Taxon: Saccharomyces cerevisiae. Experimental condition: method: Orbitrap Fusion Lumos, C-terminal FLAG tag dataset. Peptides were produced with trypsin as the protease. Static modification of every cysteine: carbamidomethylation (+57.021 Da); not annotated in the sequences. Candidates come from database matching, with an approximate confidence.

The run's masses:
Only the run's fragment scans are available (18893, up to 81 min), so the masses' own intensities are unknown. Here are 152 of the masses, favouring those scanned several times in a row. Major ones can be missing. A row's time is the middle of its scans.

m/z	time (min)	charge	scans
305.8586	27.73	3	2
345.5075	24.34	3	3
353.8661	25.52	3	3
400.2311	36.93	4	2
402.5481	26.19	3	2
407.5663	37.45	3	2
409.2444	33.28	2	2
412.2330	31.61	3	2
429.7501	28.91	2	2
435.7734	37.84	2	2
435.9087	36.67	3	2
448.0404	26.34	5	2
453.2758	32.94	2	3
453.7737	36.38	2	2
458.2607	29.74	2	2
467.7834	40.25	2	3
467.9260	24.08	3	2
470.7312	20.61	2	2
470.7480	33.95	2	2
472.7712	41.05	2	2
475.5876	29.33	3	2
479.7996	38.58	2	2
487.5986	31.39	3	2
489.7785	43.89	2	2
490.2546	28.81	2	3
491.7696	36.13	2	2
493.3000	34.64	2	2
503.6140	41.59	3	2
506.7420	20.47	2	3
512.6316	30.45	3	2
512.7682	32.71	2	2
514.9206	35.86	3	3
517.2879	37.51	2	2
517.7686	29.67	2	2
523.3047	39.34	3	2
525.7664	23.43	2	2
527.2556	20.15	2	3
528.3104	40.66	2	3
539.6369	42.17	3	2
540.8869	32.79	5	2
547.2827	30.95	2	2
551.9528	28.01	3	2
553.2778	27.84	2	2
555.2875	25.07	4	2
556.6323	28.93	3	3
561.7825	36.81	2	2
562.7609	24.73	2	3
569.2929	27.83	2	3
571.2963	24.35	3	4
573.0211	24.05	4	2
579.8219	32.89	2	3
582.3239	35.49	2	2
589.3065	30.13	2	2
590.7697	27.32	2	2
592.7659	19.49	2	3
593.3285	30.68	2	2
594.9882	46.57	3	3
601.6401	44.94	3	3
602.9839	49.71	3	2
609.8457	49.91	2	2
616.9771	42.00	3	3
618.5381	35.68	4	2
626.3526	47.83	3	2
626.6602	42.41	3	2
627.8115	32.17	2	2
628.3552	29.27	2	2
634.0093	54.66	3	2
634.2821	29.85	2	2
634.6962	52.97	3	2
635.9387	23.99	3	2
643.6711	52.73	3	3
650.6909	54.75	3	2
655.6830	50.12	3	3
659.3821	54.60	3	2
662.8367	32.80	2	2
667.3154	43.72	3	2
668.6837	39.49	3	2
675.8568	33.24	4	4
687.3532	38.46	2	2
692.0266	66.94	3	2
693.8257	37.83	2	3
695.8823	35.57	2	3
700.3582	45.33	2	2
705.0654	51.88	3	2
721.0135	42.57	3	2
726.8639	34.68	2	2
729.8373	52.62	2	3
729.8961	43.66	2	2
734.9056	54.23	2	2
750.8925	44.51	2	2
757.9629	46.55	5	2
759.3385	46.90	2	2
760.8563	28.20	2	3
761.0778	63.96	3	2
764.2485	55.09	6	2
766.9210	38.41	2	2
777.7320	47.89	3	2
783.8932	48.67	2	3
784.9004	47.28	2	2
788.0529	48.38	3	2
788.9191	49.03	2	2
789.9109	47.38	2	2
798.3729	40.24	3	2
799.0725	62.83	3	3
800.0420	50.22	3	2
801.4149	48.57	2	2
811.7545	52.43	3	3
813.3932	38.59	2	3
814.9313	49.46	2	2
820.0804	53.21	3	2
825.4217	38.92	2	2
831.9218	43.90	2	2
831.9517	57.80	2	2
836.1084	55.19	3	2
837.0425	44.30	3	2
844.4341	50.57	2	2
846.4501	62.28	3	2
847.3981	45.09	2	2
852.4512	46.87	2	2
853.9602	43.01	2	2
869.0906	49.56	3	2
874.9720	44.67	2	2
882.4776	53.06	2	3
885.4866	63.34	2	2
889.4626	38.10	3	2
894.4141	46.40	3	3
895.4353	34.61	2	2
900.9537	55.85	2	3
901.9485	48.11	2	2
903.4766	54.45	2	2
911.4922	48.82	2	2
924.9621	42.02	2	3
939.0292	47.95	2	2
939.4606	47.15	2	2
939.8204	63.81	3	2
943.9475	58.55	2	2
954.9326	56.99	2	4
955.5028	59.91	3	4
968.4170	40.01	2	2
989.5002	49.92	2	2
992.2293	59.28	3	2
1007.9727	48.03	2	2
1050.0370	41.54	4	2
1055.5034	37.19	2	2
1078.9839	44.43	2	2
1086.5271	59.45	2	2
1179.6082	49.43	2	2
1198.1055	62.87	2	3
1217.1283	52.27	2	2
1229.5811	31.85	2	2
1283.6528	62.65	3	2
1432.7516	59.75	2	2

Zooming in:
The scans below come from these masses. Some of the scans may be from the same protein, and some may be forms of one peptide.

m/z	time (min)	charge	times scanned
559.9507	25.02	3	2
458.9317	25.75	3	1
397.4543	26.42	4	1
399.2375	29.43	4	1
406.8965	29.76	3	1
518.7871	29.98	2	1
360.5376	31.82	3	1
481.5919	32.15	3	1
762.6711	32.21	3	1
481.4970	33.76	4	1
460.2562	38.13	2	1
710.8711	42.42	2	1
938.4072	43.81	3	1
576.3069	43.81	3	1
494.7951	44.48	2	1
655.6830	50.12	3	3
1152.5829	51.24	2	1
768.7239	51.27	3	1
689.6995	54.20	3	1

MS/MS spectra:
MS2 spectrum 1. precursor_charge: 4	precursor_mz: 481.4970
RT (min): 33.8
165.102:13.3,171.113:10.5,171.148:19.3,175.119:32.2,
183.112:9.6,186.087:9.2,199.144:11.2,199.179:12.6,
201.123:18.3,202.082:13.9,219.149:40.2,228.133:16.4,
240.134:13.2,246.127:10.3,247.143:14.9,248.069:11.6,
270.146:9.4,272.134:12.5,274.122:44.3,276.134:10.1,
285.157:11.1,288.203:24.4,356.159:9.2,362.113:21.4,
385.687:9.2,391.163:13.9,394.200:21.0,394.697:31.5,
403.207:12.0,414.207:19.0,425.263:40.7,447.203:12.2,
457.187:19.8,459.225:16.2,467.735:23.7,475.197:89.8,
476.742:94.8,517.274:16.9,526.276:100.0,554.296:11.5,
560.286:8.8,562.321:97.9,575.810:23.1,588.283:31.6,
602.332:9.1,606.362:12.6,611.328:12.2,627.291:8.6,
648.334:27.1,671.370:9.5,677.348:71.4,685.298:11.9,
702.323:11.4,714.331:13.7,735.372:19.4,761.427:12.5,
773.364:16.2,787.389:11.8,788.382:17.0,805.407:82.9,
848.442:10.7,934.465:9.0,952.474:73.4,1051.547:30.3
Fragment assignments: {"175.119": "y1+", "288.203": "y2+", "425.263": "y3+", "562.321": "y4+", "677.348": "y5+", "805.407": "y6+", "403.207": "y6++", "952.474": "y7+", "476.742": "y7++", "1051.547": "y8+", "526.276": "y8++", "575.810": "y9++", "611.328": "y10++", "274.122": "b2+", "475.197": "b4+", "588.283": "b5+", "702.323": "b6+", "773.364": "b7+", "787.389": "y6-H2O+", "788.382": "y6-NH3+", "394.200": "y6-H2O++", "394.697": "y6-NH3++", "934.465": "y7-H2O+", "467.735": "y7-H2O++", "517.274": "y8-H2O++", "457.187": "b4-H2O+", "685.298": "b6-NH3+", "246.127": "a2+", "447.203": "a4+", "560.286": "a5+", "171.113": "internal AV", "171.148": "internal VV-CO", "186.087": "internal NA", "199.144": "internal VV", "202.082": "internal SN", "219.149": "internal VF-CO", "228.133": "internal NL", "247.143": "internal VF", "248.069": "internal CS", "276.134": "internal FQ", "285.157": "internal NAV", "362.113": "internal CSN", "391.163": "internal FQD"}
Top hit: ICSNLNAVVFQDHHLR, probability 99%
Source protein: Nucleolar protein 12 (NOP12, Q08208)

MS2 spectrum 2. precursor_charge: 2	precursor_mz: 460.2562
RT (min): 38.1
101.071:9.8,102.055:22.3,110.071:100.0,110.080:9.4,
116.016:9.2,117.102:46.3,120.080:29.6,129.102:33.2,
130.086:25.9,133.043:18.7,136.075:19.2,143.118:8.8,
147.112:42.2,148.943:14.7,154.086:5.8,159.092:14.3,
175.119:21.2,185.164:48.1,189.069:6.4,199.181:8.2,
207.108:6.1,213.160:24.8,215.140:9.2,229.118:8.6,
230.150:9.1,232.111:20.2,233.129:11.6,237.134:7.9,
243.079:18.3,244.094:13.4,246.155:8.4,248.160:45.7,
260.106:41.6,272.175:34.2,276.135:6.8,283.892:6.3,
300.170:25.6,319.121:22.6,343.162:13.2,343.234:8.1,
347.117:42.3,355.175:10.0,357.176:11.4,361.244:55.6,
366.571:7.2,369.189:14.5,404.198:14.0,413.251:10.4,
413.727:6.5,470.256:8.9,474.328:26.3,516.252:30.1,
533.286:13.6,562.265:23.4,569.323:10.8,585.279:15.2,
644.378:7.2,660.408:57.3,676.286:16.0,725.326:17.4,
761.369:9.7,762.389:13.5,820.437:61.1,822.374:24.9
Fragment assignments: {"147.112": "y1+", "248.160": "y2+", "361.244": "y3+", "474.328": "y4+", "660.408": "y5+", "820.437": "y6+", "260.106": "b2+", "129.102": "y1-H2O+", "130.086": "y1-NH3+", "230.150": "y2-H2O+", "343.234": "y3-H2O+", "232.111": "a2+", "413.251": "internal WIL", "133.043": "imm C(cam)", "159.092": "imm W"}
Top hit: VCWILTK, probability 99%
Source protein: Peptide transporter PTR2 (PTR2, P32901)

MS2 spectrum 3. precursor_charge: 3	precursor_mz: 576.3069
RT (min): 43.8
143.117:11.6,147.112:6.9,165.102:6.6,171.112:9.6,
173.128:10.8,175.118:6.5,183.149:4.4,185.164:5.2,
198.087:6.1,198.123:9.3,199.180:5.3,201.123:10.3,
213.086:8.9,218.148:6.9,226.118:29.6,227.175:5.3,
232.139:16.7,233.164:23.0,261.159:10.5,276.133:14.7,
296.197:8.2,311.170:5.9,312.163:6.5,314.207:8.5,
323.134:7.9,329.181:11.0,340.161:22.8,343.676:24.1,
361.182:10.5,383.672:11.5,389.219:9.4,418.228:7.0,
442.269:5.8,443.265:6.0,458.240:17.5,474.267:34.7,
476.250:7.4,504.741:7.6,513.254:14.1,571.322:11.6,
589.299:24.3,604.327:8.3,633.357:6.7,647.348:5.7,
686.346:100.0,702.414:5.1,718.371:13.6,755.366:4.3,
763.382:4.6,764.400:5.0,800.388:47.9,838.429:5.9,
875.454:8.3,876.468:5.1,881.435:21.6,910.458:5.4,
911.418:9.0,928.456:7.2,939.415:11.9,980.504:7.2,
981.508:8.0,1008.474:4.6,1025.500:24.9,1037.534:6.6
Fragment assignments: {"175.118": "y1+", "232.139": "y2+", "361.182": "y3+", "474.267": "y4+", "589.299": "y5+", "686.346": "y6+", "343.676": "y6++", "800.388": "y7+", "928.456": "y8+", "1025.500": "y9+", "513.254": "y9++", "261.159": "b2+", "389.219": "b3+", "476.250": "b4+", "702.414": "b6+", "911.418": "y8-NH3+", "1008.474": "y9-NH3+", "504.741": "y9-NH3++", "458.240": "b4-H2O+", "571.322": "b5-H2O+", "233.164": "a2+", "173.128": "internal SI-CO", "198.123": "internal PQ-CO", "199.180": "internal IL-CO", "201.123": "internal SI", "213.086": "internal PD", "226.118": "internal PQ", "227.175": "internal IL", "276.133": "internal FQ", "296.197": "internal SIL-H2O", "311.170": "internal QSI-H2O", "314.207": "internal SIL", "329.181": "internal QSI", "340.161": "internal PQN", "442.269": "internal QSIL"}
Top hit: LFQSILPQNPDIEGR, probability 99%
Source protein: Ribosome production factor 1 (RPF1, P38805)

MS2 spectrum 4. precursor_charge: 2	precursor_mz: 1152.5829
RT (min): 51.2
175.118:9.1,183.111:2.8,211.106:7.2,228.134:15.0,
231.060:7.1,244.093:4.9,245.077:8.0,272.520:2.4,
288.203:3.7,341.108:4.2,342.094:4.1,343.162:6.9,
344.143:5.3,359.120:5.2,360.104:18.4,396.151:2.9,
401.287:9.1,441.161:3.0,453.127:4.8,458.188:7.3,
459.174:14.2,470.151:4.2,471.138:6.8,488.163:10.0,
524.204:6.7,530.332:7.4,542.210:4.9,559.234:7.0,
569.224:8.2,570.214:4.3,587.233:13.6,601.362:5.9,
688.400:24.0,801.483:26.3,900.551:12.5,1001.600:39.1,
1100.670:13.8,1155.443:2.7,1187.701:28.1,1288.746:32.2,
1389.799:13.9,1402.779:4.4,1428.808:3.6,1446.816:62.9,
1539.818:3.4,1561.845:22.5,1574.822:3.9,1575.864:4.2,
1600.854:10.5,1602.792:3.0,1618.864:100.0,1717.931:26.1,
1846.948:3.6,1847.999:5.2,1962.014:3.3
Fragment assignments: {"175.118": "y1+", "288.203": "y2+", "401.287": "y3+", "530.332": "y4+", "601.362": "y5+", "688.400": "y6+", "801.483": "y7+", "900.551": "y8+", "1001.600": "y9+", "1100.670": "y10+", "1187.701": "y11+", "1288.746": "y12+", "1389.799": "y13+", "1446.816": "y14+", "1561.845": "y15+", "1618.864": "y16+", "1717.931": "y17+", "1962.014": "y19+", "228.134": "b2+", "343.162": "b3+", "458.188": "b4+", "587.233": "b5+", "1428.808": "y14-H2O+", "1600.854": "y16-H2O+", "211.106": "b2-NH3+", "441.161": "b4-NH3+", "569.224": "b5-H2O+", "559.234": "a5+", "231.060": "internal DD", "244.093": "internal QD", "245.077": "internal DE", "342.094": "internal DDE-H2O", "344.143": "internal DEV", "359.120": "internal QDD", "360.104": "internal DDE", "459.174": "internal DDEV", "488.163": "internal QDDE"}
Top hit: VQDDEVGDGTTSVTVLSAELLR, probability 99%
Source protein: T-complex protein 1 subunit beta (CCT2, P39076)

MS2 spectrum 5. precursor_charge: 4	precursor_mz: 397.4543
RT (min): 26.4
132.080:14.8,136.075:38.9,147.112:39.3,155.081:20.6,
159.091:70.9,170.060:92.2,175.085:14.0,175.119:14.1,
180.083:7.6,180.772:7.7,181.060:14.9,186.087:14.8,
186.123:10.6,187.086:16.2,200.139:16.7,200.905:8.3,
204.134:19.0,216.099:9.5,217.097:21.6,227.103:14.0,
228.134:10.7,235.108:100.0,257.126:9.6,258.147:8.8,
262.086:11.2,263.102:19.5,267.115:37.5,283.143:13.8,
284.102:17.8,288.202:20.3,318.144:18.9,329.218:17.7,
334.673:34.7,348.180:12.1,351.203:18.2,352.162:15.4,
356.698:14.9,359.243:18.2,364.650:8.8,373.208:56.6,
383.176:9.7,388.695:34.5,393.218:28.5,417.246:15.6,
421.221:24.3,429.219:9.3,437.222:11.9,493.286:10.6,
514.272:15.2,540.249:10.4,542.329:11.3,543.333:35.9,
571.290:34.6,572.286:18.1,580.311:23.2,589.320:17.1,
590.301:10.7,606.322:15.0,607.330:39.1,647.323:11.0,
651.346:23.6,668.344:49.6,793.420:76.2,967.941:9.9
Fragment assignments: {"147.112": "y1+", "373.208": "y3+", "793.420": "y7+", "589.320": "y11++", "393.218": "y11+++", "263.102": "b2+", "258.147": "y2-H2O+", "580.311": "y11-H2O++", "388.695": "b7-H2O++", "437.222": "b8-H2O++", "647.323": "b12-H2O++", "235.108": "a2+", "257.126": "internal NAA", "421.221": "internal PSVH"}
Top hit: FDFNAAKPSVHPEK, probability 90%
Source protein: Peptide transporter PTR2 (PTR2, P32901)

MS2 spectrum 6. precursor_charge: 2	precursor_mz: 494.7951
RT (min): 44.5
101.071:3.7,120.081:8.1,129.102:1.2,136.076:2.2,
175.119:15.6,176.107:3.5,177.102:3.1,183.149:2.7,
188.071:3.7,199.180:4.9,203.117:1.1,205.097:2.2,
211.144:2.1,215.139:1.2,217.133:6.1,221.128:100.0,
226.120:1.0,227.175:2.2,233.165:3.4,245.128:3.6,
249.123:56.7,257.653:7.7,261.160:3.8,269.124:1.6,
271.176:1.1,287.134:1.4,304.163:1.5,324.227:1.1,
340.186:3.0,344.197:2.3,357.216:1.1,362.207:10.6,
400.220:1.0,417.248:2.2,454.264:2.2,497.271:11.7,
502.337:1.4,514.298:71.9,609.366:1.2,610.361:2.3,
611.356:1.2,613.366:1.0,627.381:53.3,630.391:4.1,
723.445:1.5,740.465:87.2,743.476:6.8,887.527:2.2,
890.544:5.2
Fragment assignments: {"175.119": "y1+", "304.163": "y2+", "417.248": "y3+", "514.298": "y4+", "257.653": "y4++", "627.381": "y5+", "740.465": "y6+", "887.527": "y7+", "249.123": "b2+", "362.207": "b3+", "287.134": "y2-NH3+", "400.220": "y3-NH3+", "497.271": "y4-NH3+", "609.366": "y5-H2O+", "610.361": "y5-NH3+", "723.445": "y6-NH3+", "344.197": "b3-H2O+", "221.128": "a2+", "183.149": "internal LP-CO", "199.180": "internal IL-CO", "211.144": "internal LP", "227.175": "internal IL", "233.165": "internal FI-CO", "261.160": "internal FI", "324.227": "internal ILP", "340.186": "internal PLE", "120.081": "imm F"}
Top hit: TFILPLER, probability 99%
Source protein: Chromatin structure-remodeling complex subunit RSC9 (RSC9, Q03124)

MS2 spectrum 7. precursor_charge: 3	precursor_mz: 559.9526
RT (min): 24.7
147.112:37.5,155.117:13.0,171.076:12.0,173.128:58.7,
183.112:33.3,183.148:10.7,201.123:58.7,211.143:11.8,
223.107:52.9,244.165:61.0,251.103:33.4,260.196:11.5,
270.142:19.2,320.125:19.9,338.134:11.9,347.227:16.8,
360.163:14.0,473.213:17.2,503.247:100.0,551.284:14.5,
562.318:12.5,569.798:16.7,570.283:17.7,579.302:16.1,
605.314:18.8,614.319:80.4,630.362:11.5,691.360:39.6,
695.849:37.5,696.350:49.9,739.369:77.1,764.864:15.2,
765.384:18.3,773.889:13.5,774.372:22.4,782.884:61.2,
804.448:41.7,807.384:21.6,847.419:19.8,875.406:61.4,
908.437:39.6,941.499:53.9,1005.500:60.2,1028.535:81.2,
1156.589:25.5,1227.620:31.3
Fragment assignments: {"147.112": "y1+", "260.196": "y2+", "347.227": "y3+", "562.318": "y5+", "691.360": "y6+", "804.448": "y7+", "941.499": "y8+", "1028.535": "y9+", "1156.589": "y10+", "1227.620": "y11+", "614.319": "y11++", "695.849": "y12++", "739.369": "y13++", "782.884": "y14++", "201.123": "b2+", "569.798": "y10-H2O++", "570.283": "y10-NH3++", "605.314": "y11-H2O++", "774.372": "y14-NH3++", "183.112": "b2-H2O+", "270.142": "b3-H2O+", "173.128": "a2+", "223.107": "internal SY-CO", "251.103": "internal SY", "320.125": "internal SSY-H2O", "338.134": "internal SSY", "696.350": "y12++ iso1"}
Top hit: LSSYAQSHLENTSIK, probability 99%
Source protein: Rotenone-insensitive NADH-ubiquinone oxidoreductase, mitochondrial (NDI1, P32340)

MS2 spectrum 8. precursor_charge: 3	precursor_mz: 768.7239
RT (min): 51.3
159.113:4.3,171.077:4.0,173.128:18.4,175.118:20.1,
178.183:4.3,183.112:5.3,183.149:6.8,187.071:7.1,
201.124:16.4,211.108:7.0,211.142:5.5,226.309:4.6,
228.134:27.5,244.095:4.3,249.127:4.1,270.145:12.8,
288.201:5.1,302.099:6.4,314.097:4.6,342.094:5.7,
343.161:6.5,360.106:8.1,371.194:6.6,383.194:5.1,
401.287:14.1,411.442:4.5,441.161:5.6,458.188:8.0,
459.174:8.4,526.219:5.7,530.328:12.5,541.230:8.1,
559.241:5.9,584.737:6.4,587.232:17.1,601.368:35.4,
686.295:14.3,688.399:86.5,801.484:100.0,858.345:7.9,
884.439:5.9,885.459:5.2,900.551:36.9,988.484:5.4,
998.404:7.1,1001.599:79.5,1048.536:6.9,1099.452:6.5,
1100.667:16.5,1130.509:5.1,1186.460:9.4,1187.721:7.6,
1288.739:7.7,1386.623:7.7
The same neutral mass as scan 4, in a different charge state and at about the same time. Recurring here: that scan's y4+, y5+, y6+, y7+, y8+, y9+, y10+ and y12+.
Fragment assignments: {"175.118": "y1+", "288.201": "y2+", "401.287": "y3+", "530.328": "y4+", "601.368": "y5+", "688.399": "y6+", "801.484": "y7+", "900.551": "y8+", "1001.599": "y9+", "1100.667": "y10+", "1288.739": "y12+", "228.134": "b2+", "343.161": "b3+", "458.188": "b4+", "587.232": "b5+", "686.295": "b6+", "858.345": "b8+", "211.108": "b2-NH3+", "441.161": "b4-NH3+", "998.404": "b10-H2O+", "1099.452": "b11-H2O+", "173.128": "internal VT-CO", "183.112": "internal VT-H2O", "201.124": "internal VT", "244.095": "internal QD", "342.094": "internal DDE-H2O", "360.106": "internal DDE", "459.174": "internal DDEV"}
Top hit: VQDDEVGDGTTSVTVLSAELLR, probability 99%
Source protein: T-complex protein 1 subunit beta (CCT2, P39076)

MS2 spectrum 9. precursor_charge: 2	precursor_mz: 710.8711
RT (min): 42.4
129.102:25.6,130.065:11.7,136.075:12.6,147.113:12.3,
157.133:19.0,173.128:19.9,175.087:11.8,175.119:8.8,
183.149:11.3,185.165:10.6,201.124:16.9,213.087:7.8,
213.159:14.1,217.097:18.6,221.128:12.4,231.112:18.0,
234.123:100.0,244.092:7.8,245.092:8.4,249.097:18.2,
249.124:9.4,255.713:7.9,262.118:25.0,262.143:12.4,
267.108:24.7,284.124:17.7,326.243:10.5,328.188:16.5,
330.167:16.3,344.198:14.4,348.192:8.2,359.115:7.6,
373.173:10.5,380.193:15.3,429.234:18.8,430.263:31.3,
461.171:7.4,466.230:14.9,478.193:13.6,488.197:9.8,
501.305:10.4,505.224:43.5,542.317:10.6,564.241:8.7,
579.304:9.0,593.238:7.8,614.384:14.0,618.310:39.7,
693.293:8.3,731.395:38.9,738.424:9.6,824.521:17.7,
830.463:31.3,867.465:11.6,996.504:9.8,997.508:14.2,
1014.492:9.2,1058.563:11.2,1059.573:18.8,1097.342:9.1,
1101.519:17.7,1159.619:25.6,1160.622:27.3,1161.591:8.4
Fragment assignments: {"147.113": "y1+", "262.143": "y2+", "505.224": "y4+", "618.310": "y5+", "731.395": "y6+", "830.463": "y7+", "1058.563": "y9+", "262.118": "b2+", "478.193": "b4+", "129.102": "y1-H2O+", "373.173": "y3-H2O+", "488.197": "y4-NH3+", "245.092": "b2-NH3+", "461.171": "b4-NH3+", "234.123": "a2+", "326.243": "internal IVI", "328.188": "internal DIV", "330.167": "internal TDI", "429.234": "internal TDIV"}
Top hit: NFTDIVIINEDK, probability 99%
Source protein: Ribosome production factor 1 (RPF1, P38805)
Looks chimeric with: TGPKALPDAVTIIEPKEEEPILAPSVK, 4+, precursor 711.40. Ions: y4+ 430.263, y5+ 501.305, y6+ 614.384, y8+ 824.521

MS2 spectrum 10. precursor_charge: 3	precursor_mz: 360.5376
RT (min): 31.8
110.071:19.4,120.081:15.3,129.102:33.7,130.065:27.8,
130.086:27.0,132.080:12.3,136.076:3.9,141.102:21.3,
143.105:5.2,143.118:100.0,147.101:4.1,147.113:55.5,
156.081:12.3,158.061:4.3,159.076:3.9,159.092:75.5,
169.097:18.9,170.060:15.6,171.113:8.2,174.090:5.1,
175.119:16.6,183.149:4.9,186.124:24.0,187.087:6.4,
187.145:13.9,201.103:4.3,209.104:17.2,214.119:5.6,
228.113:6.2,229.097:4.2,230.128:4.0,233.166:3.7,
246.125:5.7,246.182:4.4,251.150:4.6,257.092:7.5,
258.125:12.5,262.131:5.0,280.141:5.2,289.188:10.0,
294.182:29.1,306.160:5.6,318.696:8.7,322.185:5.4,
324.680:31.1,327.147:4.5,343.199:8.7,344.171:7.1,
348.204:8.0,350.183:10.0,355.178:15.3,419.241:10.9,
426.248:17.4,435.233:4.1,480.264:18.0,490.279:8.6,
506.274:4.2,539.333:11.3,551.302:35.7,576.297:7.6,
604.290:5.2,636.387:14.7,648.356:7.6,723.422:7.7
Fragment assignments: {"147.113": "y1+", "289.188": "y3+", "426.248": "y4+", "539.333": "y5+", "636.387": "y6+", "318.696": "y6++", "723.422": "y7+", "171.113": "b2+", "129.102": "y1-H2O+", "130.086": "y1-NH3+", "143.118": "a2+", "280.141": "internal HAA", "348.204": "internal PLH", "419.241": "internal PLHA", "490.279": "internal PLHAA", "110.071": "imm H", "159.092": "imm W"}
Top hit: GIWSPLHAAK, probability 99%
Source protein: Large ribosomal subunit protein mL43 (MRPL51, Q06090)

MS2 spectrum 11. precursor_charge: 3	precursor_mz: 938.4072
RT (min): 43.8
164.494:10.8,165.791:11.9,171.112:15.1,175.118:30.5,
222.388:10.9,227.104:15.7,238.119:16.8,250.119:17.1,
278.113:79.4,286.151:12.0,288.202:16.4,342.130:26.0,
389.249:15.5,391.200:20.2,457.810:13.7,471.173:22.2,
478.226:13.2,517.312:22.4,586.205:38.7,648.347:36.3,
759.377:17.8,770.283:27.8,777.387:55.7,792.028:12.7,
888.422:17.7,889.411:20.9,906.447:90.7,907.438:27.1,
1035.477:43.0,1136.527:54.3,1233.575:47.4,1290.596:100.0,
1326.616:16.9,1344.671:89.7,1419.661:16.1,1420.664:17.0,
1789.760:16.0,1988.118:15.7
Fragment assignments: {"175.118": "y1+", "288.202": "y2+", "389.249": "y3+", "517.312": "y4+", "648.347": "y5+", "777.387": "y6+", "906.447": "y7+", "1035.477": "y8+", "1136.527": "y9+", "1233.575": "y10+", "1290.596": "y11+", "1419.661": "y12+", "278.113": "b2+", "391.200": "b3+", "478.226": "b4+", "759.377": "b7+", "888.422": "b8+", "889.411": "y7-NH3+", "250.119": "a2+", "227.104": "internal PE", "342.130": "internal PED", "471.173": "internal PEDE", "1420.664": "y12+ iso1"}
Top hit: YNLSPSPEDEDFEGPTEEEMQTLR, probability 99%
Source protein: Peptide transporter PTR2 (PTR2, P32901)

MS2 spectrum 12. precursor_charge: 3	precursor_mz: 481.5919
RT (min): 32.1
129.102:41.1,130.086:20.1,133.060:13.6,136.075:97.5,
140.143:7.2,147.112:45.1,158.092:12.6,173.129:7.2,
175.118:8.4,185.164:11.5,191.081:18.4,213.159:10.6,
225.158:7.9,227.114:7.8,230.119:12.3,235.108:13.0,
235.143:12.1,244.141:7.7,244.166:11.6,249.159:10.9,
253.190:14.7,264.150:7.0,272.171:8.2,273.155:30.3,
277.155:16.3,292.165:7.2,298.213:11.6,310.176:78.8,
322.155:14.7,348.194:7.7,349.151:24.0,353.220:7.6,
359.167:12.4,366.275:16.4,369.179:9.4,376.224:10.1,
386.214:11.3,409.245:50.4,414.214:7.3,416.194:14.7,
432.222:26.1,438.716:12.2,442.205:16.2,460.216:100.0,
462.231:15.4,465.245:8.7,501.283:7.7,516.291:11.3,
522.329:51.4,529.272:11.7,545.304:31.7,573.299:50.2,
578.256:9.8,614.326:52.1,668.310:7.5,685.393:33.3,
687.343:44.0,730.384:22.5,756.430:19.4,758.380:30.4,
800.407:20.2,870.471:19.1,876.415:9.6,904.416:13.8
Fragment assignments: {"147.112": "y1+", "310.176": "y2+", "409.245": "y3+", "522.329": "y4+", "685.393": "y5+", "756.430": "y6+", "870.471": "y7+", "244.141": "b2+", "359.167": "b3+", "460.216": "b4+", "573.299": "b5+", "687.343": "b6+", "758.380": "b7+", "129.102": "y1-H2O+", "130.086": "y1-NH3+", "292.165": "y2-H2O+", "227.114": "b2-NH3+", "442.205": "b4-H2O+", "904.416": "b8-NH3+", "432.222": "a4+", "545.304": "a5+", "730.384": "a7+", "185.164": "internal IV-CO", "213.159": "internal IV", "235.108": "internal AY", "249.159": "internal YI-CO", "277.155": "internal YI", "348.194": "internal AYI", "349.151": "internal NAY", "376.224": "internal YIV", "136.075": "imm Y"}
Top hit: SRDTINAYIVYK, probability 99%
Source protein: Nucleolar protein 12 (NOP12, Q08208)

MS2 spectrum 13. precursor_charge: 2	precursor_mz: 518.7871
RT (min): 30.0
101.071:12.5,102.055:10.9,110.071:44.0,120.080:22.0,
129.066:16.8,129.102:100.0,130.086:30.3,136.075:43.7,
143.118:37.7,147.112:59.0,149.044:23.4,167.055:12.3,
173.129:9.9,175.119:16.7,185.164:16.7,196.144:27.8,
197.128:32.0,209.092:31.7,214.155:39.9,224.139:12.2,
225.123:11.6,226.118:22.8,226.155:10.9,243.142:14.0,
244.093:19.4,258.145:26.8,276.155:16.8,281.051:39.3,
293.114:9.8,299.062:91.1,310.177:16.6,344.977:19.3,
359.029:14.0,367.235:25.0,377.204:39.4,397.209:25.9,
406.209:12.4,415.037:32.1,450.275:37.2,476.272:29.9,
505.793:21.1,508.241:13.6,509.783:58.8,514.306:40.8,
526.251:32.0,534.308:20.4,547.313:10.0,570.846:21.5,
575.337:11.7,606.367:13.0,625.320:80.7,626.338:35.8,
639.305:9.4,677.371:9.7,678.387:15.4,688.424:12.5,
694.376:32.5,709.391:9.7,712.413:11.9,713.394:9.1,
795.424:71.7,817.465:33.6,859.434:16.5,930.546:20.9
Fragment assignments: {"147.112": "y1+", "310.177": "y2+", "397.209": "y3+", "526.251": "y4+", "625.320": "y5+", "795.424": "y7+", "129.102": "y1-H2O+", "130.086": "y1-NH3+", "508.241": "y4-H2O+", "224.139": "b2-H2O+", "225.123": "b2-NH3+", "709.391": "b7-H2O+", "101.071": "a1+", "214.155": "a2+", "509.783": "prec-H2O++", "102.055": "imm E", "136.075": "imm Y"}
Top hit: QLGIVESYK, probability 99%
Source protein: T-complex protein 1 subunit beta (CCT2, P39076)

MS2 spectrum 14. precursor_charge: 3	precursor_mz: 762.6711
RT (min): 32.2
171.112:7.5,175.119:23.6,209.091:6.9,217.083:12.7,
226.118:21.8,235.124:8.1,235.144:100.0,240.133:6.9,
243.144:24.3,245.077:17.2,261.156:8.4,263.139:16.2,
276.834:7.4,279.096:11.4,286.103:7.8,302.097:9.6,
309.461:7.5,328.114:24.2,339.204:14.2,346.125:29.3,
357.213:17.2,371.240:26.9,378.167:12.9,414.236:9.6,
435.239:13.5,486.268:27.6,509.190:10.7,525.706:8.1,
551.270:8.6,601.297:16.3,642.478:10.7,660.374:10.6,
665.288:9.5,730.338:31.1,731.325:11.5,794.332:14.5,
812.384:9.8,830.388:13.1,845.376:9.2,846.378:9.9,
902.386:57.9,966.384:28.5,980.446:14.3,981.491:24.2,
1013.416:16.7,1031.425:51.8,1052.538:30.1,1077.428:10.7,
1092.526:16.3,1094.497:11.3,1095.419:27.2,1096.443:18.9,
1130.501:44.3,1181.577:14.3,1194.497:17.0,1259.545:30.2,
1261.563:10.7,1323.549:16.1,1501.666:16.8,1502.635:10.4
Fragment assignments: {"175.119": "y1+", "435.239": "y3+", "665.288": "y5+", "794.332": "y6+", "966.384": "y8+", "1095.419": "y9+", "1194.497": "y10+", "1323.549": "y11+", "263.139": "b2+", "378.167": "b3+", "1092.526": "b9+", "371.240": "y3-CH4SO+", "486.268": "y4-CH4SO+", "601.297": "y5-CH4SO+", "730.338": "y6-CH4SO+", "902.386": "y8-CH4SO+", "1031.425": "y9-CH4SO+", "1077.428": "y9-H2O+", "1130.501": "y10-CH4SO+", "1259.545": "y11-CH4SO+", "235.144": "a2+", "302.097": "internal EGD", "328.114": "internal DET-H2O", "339.204": "internal KEV-H2O", "346.125": "internal DET", "357.213": "internal KEV", "509.190": "internal YDET"}
Top hit: VYDETINKEVEGDEDDLM[Oxidation]R, probability 99%
Source protein: Ribosome production factor 1 (RPF1, P38805)

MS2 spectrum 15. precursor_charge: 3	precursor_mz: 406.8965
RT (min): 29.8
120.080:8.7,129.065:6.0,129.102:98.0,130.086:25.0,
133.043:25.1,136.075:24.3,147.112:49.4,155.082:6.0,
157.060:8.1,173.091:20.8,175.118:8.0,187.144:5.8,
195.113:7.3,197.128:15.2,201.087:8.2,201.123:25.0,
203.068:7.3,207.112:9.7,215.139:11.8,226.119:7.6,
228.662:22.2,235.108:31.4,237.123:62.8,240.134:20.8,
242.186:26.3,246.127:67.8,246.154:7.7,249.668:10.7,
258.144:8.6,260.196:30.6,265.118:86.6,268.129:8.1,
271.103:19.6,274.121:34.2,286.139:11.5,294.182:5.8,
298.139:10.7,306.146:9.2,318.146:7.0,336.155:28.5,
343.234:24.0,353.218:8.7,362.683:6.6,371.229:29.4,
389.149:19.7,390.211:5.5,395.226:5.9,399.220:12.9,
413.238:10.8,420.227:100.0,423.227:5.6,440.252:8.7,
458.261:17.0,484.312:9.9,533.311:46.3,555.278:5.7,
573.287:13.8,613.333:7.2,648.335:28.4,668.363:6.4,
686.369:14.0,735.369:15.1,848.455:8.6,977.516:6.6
Fragment assignments: {"147.112": "y1+", "260.196": "y2+", "420.227": "y3+", "533.311": "y4+", "648.335": "y5+", "735.369": "y6+", "848.455": "y7+", "242.186": "b2+", "371.229": "b3+", "484.312": "b4+", "686.369": "b6+", "129.102": "y1-H2O+", "130.086": "y1-NH3+", "353.218": "b3-H2O+", "668.363": "b6-H2O+", "343.234": "a3+", "389.149": "internal DIC", "458.261": "internal KEIS", "133.043": "imm C(cam)"}
Top hit: LKEISDICIK, probability 99%
Source protein: Ribosome production factor 1 (RPF1, P38805)

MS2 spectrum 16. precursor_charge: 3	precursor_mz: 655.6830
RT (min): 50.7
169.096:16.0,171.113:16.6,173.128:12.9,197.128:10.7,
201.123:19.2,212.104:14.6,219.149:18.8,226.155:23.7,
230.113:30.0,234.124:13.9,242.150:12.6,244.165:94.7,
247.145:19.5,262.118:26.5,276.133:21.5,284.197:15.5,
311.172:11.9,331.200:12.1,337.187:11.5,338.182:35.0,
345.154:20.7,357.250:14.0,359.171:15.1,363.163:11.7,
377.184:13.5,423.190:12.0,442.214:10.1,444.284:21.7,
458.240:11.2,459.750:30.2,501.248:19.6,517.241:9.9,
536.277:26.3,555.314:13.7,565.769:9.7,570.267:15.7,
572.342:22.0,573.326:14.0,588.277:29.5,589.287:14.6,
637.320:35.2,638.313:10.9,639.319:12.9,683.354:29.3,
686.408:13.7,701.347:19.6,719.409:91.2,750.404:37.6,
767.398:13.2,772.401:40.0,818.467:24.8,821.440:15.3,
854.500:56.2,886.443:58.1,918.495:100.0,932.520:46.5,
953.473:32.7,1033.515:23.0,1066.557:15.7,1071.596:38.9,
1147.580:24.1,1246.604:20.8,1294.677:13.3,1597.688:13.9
Fragment assignments: {"244.165": "y2+", "357.250": "y3+", "444.284": "y4+", "572.342": "y5+", "719.409": "y6+", "818.467": "y7+", "932.520": "y8+", "201.123": "b2+", "338.182": "b3+", "501.248": "b4+", "588.277": "b5+", "772.401": "b7+", "886.443": "b8+", "1033.515": "b9+", "1246.604": "b11+", "226.155": "y2-H2O+", "555.314": "y5-NH3+", "570.267": "b5-H2O+", "683.354": "b6-H2O+", "565.769": "b10-NH3++", "173.128": "a2+", "219.149": "internal VF-CO", "234.124": "internal NF-CO", "247.145": "internal VF", "262.118": "internal NF", "276.133": "internal FQ"}
Top hit: SIHYSLANFNVFQSLPK, probability 90%
Source protein: Chromatin structure-remodeling complex subunit RSC9 (RSC9, Q03124)

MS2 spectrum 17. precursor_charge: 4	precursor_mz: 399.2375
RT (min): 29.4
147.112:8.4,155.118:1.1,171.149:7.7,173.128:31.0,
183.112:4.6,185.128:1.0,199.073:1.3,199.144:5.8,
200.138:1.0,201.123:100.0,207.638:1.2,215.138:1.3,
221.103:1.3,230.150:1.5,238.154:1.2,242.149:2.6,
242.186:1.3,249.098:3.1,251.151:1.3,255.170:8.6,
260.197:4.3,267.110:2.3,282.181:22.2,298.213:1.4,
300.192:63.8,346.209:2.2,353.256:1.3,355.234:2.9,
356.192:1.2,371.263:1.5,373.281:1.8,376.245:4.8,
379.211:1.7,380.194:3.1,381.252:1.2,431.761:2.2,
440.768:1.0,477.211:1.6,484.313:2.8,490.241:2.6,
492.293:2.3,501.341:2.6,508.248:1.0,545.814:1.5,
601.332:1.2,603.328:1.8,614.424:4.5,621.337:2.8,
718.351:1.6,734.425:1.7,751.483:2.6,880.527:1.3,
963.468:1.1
Fragment assignments: {"147.112": "y1+", "260.197": "y2+", "373.281": "y3+", "501.341": "y4+", "614.424": "y5+", "751.483": "y6+", "376.245": "y6++", "880.527": "y7+", "440.768": "y7++", "242.186": "b2+", "601.332": "b6+", "484.313": "y4-NH3+", "431.761": "y7-H2O++", "545.814": "y9-NH3++", "282.181": "b3-NH3+"}
Top hit: LKGSTNLEHIQIIK, probability 99%
Source protein: T-complex protein 1 subunit beta (CCT2, P39076)

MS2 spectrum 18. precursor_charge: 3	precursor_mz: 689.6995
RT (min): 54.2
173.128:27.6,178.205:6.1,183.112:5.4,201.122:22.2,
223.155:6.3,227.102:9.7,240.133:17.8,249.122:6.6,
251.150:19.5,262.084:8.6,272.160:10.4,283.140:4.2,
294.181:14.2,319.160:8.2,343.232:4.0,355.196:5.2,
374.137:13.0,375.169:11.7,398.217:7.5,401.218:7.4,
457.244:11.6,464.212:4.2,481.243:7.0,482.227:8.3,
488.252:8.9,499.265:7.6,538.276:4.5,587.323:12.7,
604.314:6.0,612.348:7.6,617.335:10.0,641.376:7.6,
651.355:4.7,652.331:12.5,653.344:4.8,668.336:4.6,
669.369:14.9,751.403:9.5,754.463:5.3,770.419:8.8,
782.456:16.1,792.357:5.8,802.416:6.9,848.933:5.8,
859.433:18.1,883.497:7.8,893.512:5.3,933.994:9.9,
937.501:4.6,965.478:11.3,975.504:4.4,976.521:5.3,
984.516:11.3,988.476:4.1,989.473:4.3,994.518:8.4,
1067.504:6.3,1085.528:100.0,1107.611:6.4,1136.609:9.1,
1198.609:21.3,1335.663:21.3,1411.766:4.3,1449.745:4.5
Fragment assignments: {"294.181": "y2+", "457.244": "y3+", "604.314": "y4+", "802.416": "y6+", "859.433": "y7+", "988.476": "y8+", "1085.528": "y9+", "1198.609": "y10+", "1335.663": "y11+", "668.336": "y11++", "848.933": "y14++", "933.994": "y16++", "984.516": "y17++", "201.122": "b2+", "1067.504": "y9-H2O+", "975.504": "y17-H2O++", "183.112": "b2-H2O+", "240.133": "b3-H2O+", "173.128": "a2+", "223.155": "internal IH-CO", "227.102": "internal PE", "249.122": "internal TF", "251.150": "internal IH", "272.160": "internal TGL", "398.217": "internal FIH", "482.227": "internal PEGPT", "499.265": "internal TFIH", "989.473": "y8+ iso1"}
Top hit: VTGLTFIHLPEGPTFYFK, probability 90%
Source protein: Ribosome production factor 1 (RPF1, P38805)

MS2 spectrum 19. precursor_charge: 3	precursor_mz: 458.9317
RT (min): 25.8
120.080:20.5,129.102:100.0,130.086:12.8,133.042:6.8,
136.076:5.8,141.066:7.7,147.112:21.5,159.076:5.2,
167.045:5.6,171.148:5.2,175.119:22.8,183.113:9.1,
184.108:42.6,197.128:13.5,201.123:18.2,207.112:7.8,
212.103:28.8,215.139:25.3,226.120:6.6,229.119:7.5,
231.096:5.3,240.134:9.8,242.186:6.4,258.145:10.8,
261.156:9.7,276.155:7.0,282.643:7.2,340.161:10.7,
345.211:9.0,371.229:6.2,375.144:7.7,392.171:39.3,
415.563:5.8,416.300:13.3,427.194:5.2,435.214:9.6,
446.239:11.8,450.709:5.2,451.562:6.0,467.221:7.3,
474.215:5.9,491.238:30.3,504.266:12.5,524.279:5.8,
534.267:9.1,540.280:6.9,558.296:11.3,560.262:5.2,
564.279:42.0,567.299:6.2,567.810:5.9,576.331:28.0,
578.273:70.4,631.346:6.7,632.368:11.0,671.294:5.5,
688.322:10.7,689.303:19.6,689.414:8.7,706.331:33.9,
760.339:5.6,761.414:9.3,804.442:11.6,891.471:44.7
Against scan 15, this peptide measures about 156.11 Da heavier. Shared peaks include that scan's b2+ and b3+. Shifted by that mass: that scan's y2+ to 416.300 (y3+ here), y3+ to 576.331 (y4+ here), y4+ to 689.414 (y5+ here), y5+ to 804.442 (y6+ here), y6+ to 891.471 (y7+ here).
Fragment assignments: {"175.119": "y1+", "416.300": "y3+", "576.331": "y4+", "689.414": "y5+", "345.211": "y5++", "804.442": "y6+", "891.471": "y7+", "446.239": "y7++", "567.299": "y9++", "631.346": "y10++", "242.186": "b2+", "371.229": "b3+", "558.296": "y9-H2O++", "133.042": "imm C(cam)"}
Top hit: LKEISDICIKR, probability 99%
Source protein: Ribosome production factor 1 (RPF1, P38805)

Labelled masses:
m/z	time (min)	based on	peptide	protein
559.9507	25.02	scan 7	LSSYAQSHLENTSIK	NDI1
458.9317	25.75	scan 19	LKEISDICIKR	RPF1
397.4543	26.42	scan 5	FDFNAAKPSVHPEK	PTR2
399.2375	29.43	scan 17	LKGSTNLEHIQIIK	CCT2
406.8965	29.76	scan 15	LKEISDICIK	RPF1
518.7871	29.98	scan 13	QLGIVESYK	CCT2
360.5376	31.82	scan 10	GIWSPLHAAK	MRPL51
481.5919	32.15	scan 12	SRDTINAYIVYK	NOP12
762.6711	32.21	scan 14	VYDETINKEVEGDEDDLM[Oxidation]R	RPF1
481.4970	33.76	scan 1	ICSNLNAVVFQDHHLR	NOP12
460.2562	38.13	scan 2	VCWILTK	PTR2
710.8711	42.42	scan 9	NFTDIVIINEDK	RPF1
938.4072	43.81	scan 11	YNLSPSPEDEDFEGPTEEEMQTLR	PTR2
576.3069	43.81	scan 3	LFQSILPQNPDIEGR	RPF1
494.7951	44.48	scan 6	TFILPLER	RSC9
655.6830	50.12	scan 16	SIHYSLANFNVFQSLPK	RSC9
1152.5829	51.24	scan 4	VQDDEVGDGTTSVTVLSAELLR	CCT2
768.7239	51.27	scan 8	VQDDEVGDGTTSVTVLSAELLR	CCT2
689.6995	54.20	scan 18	VTGLTFIHLPEGPTFYFK	RPF1

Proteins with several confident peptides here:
- Scans 1 and 12: 2 peptides of Nucleolar protein 12 (NOP12, Q08208). These scans cover residues 231-242 and 250-265 of its 459 residues.
- Scans 2, 5 and 11: 3 peptides of Peptide transporter PTR2 (PTR2, P32901). These scans cover residues 49-72, 311-317 and 320-333 of its 601 residues.
- Scans 3, 9, 14, 15, 18 and 19: 6 peptides of Ribosome production factor 1 (RPF1, P38805). These scans cover residues 65-83, 132-154, 157-174 and 213-227 of its 295 residues.
- Scans 4, 8, 13 and 17: 3 peptides of T-complex protein 1 subunit beta (CCT2, P39076). These scans cover residues 83-104, 184-197 and 484-492 of its 527 residues.
- Scans 6 and 16: 2 peptides of Chromatin structure-remodeling complex subunit RSC9 (RSC9, Q03124). These scans cover residues 57-73 and 129-136 of its 581 residues.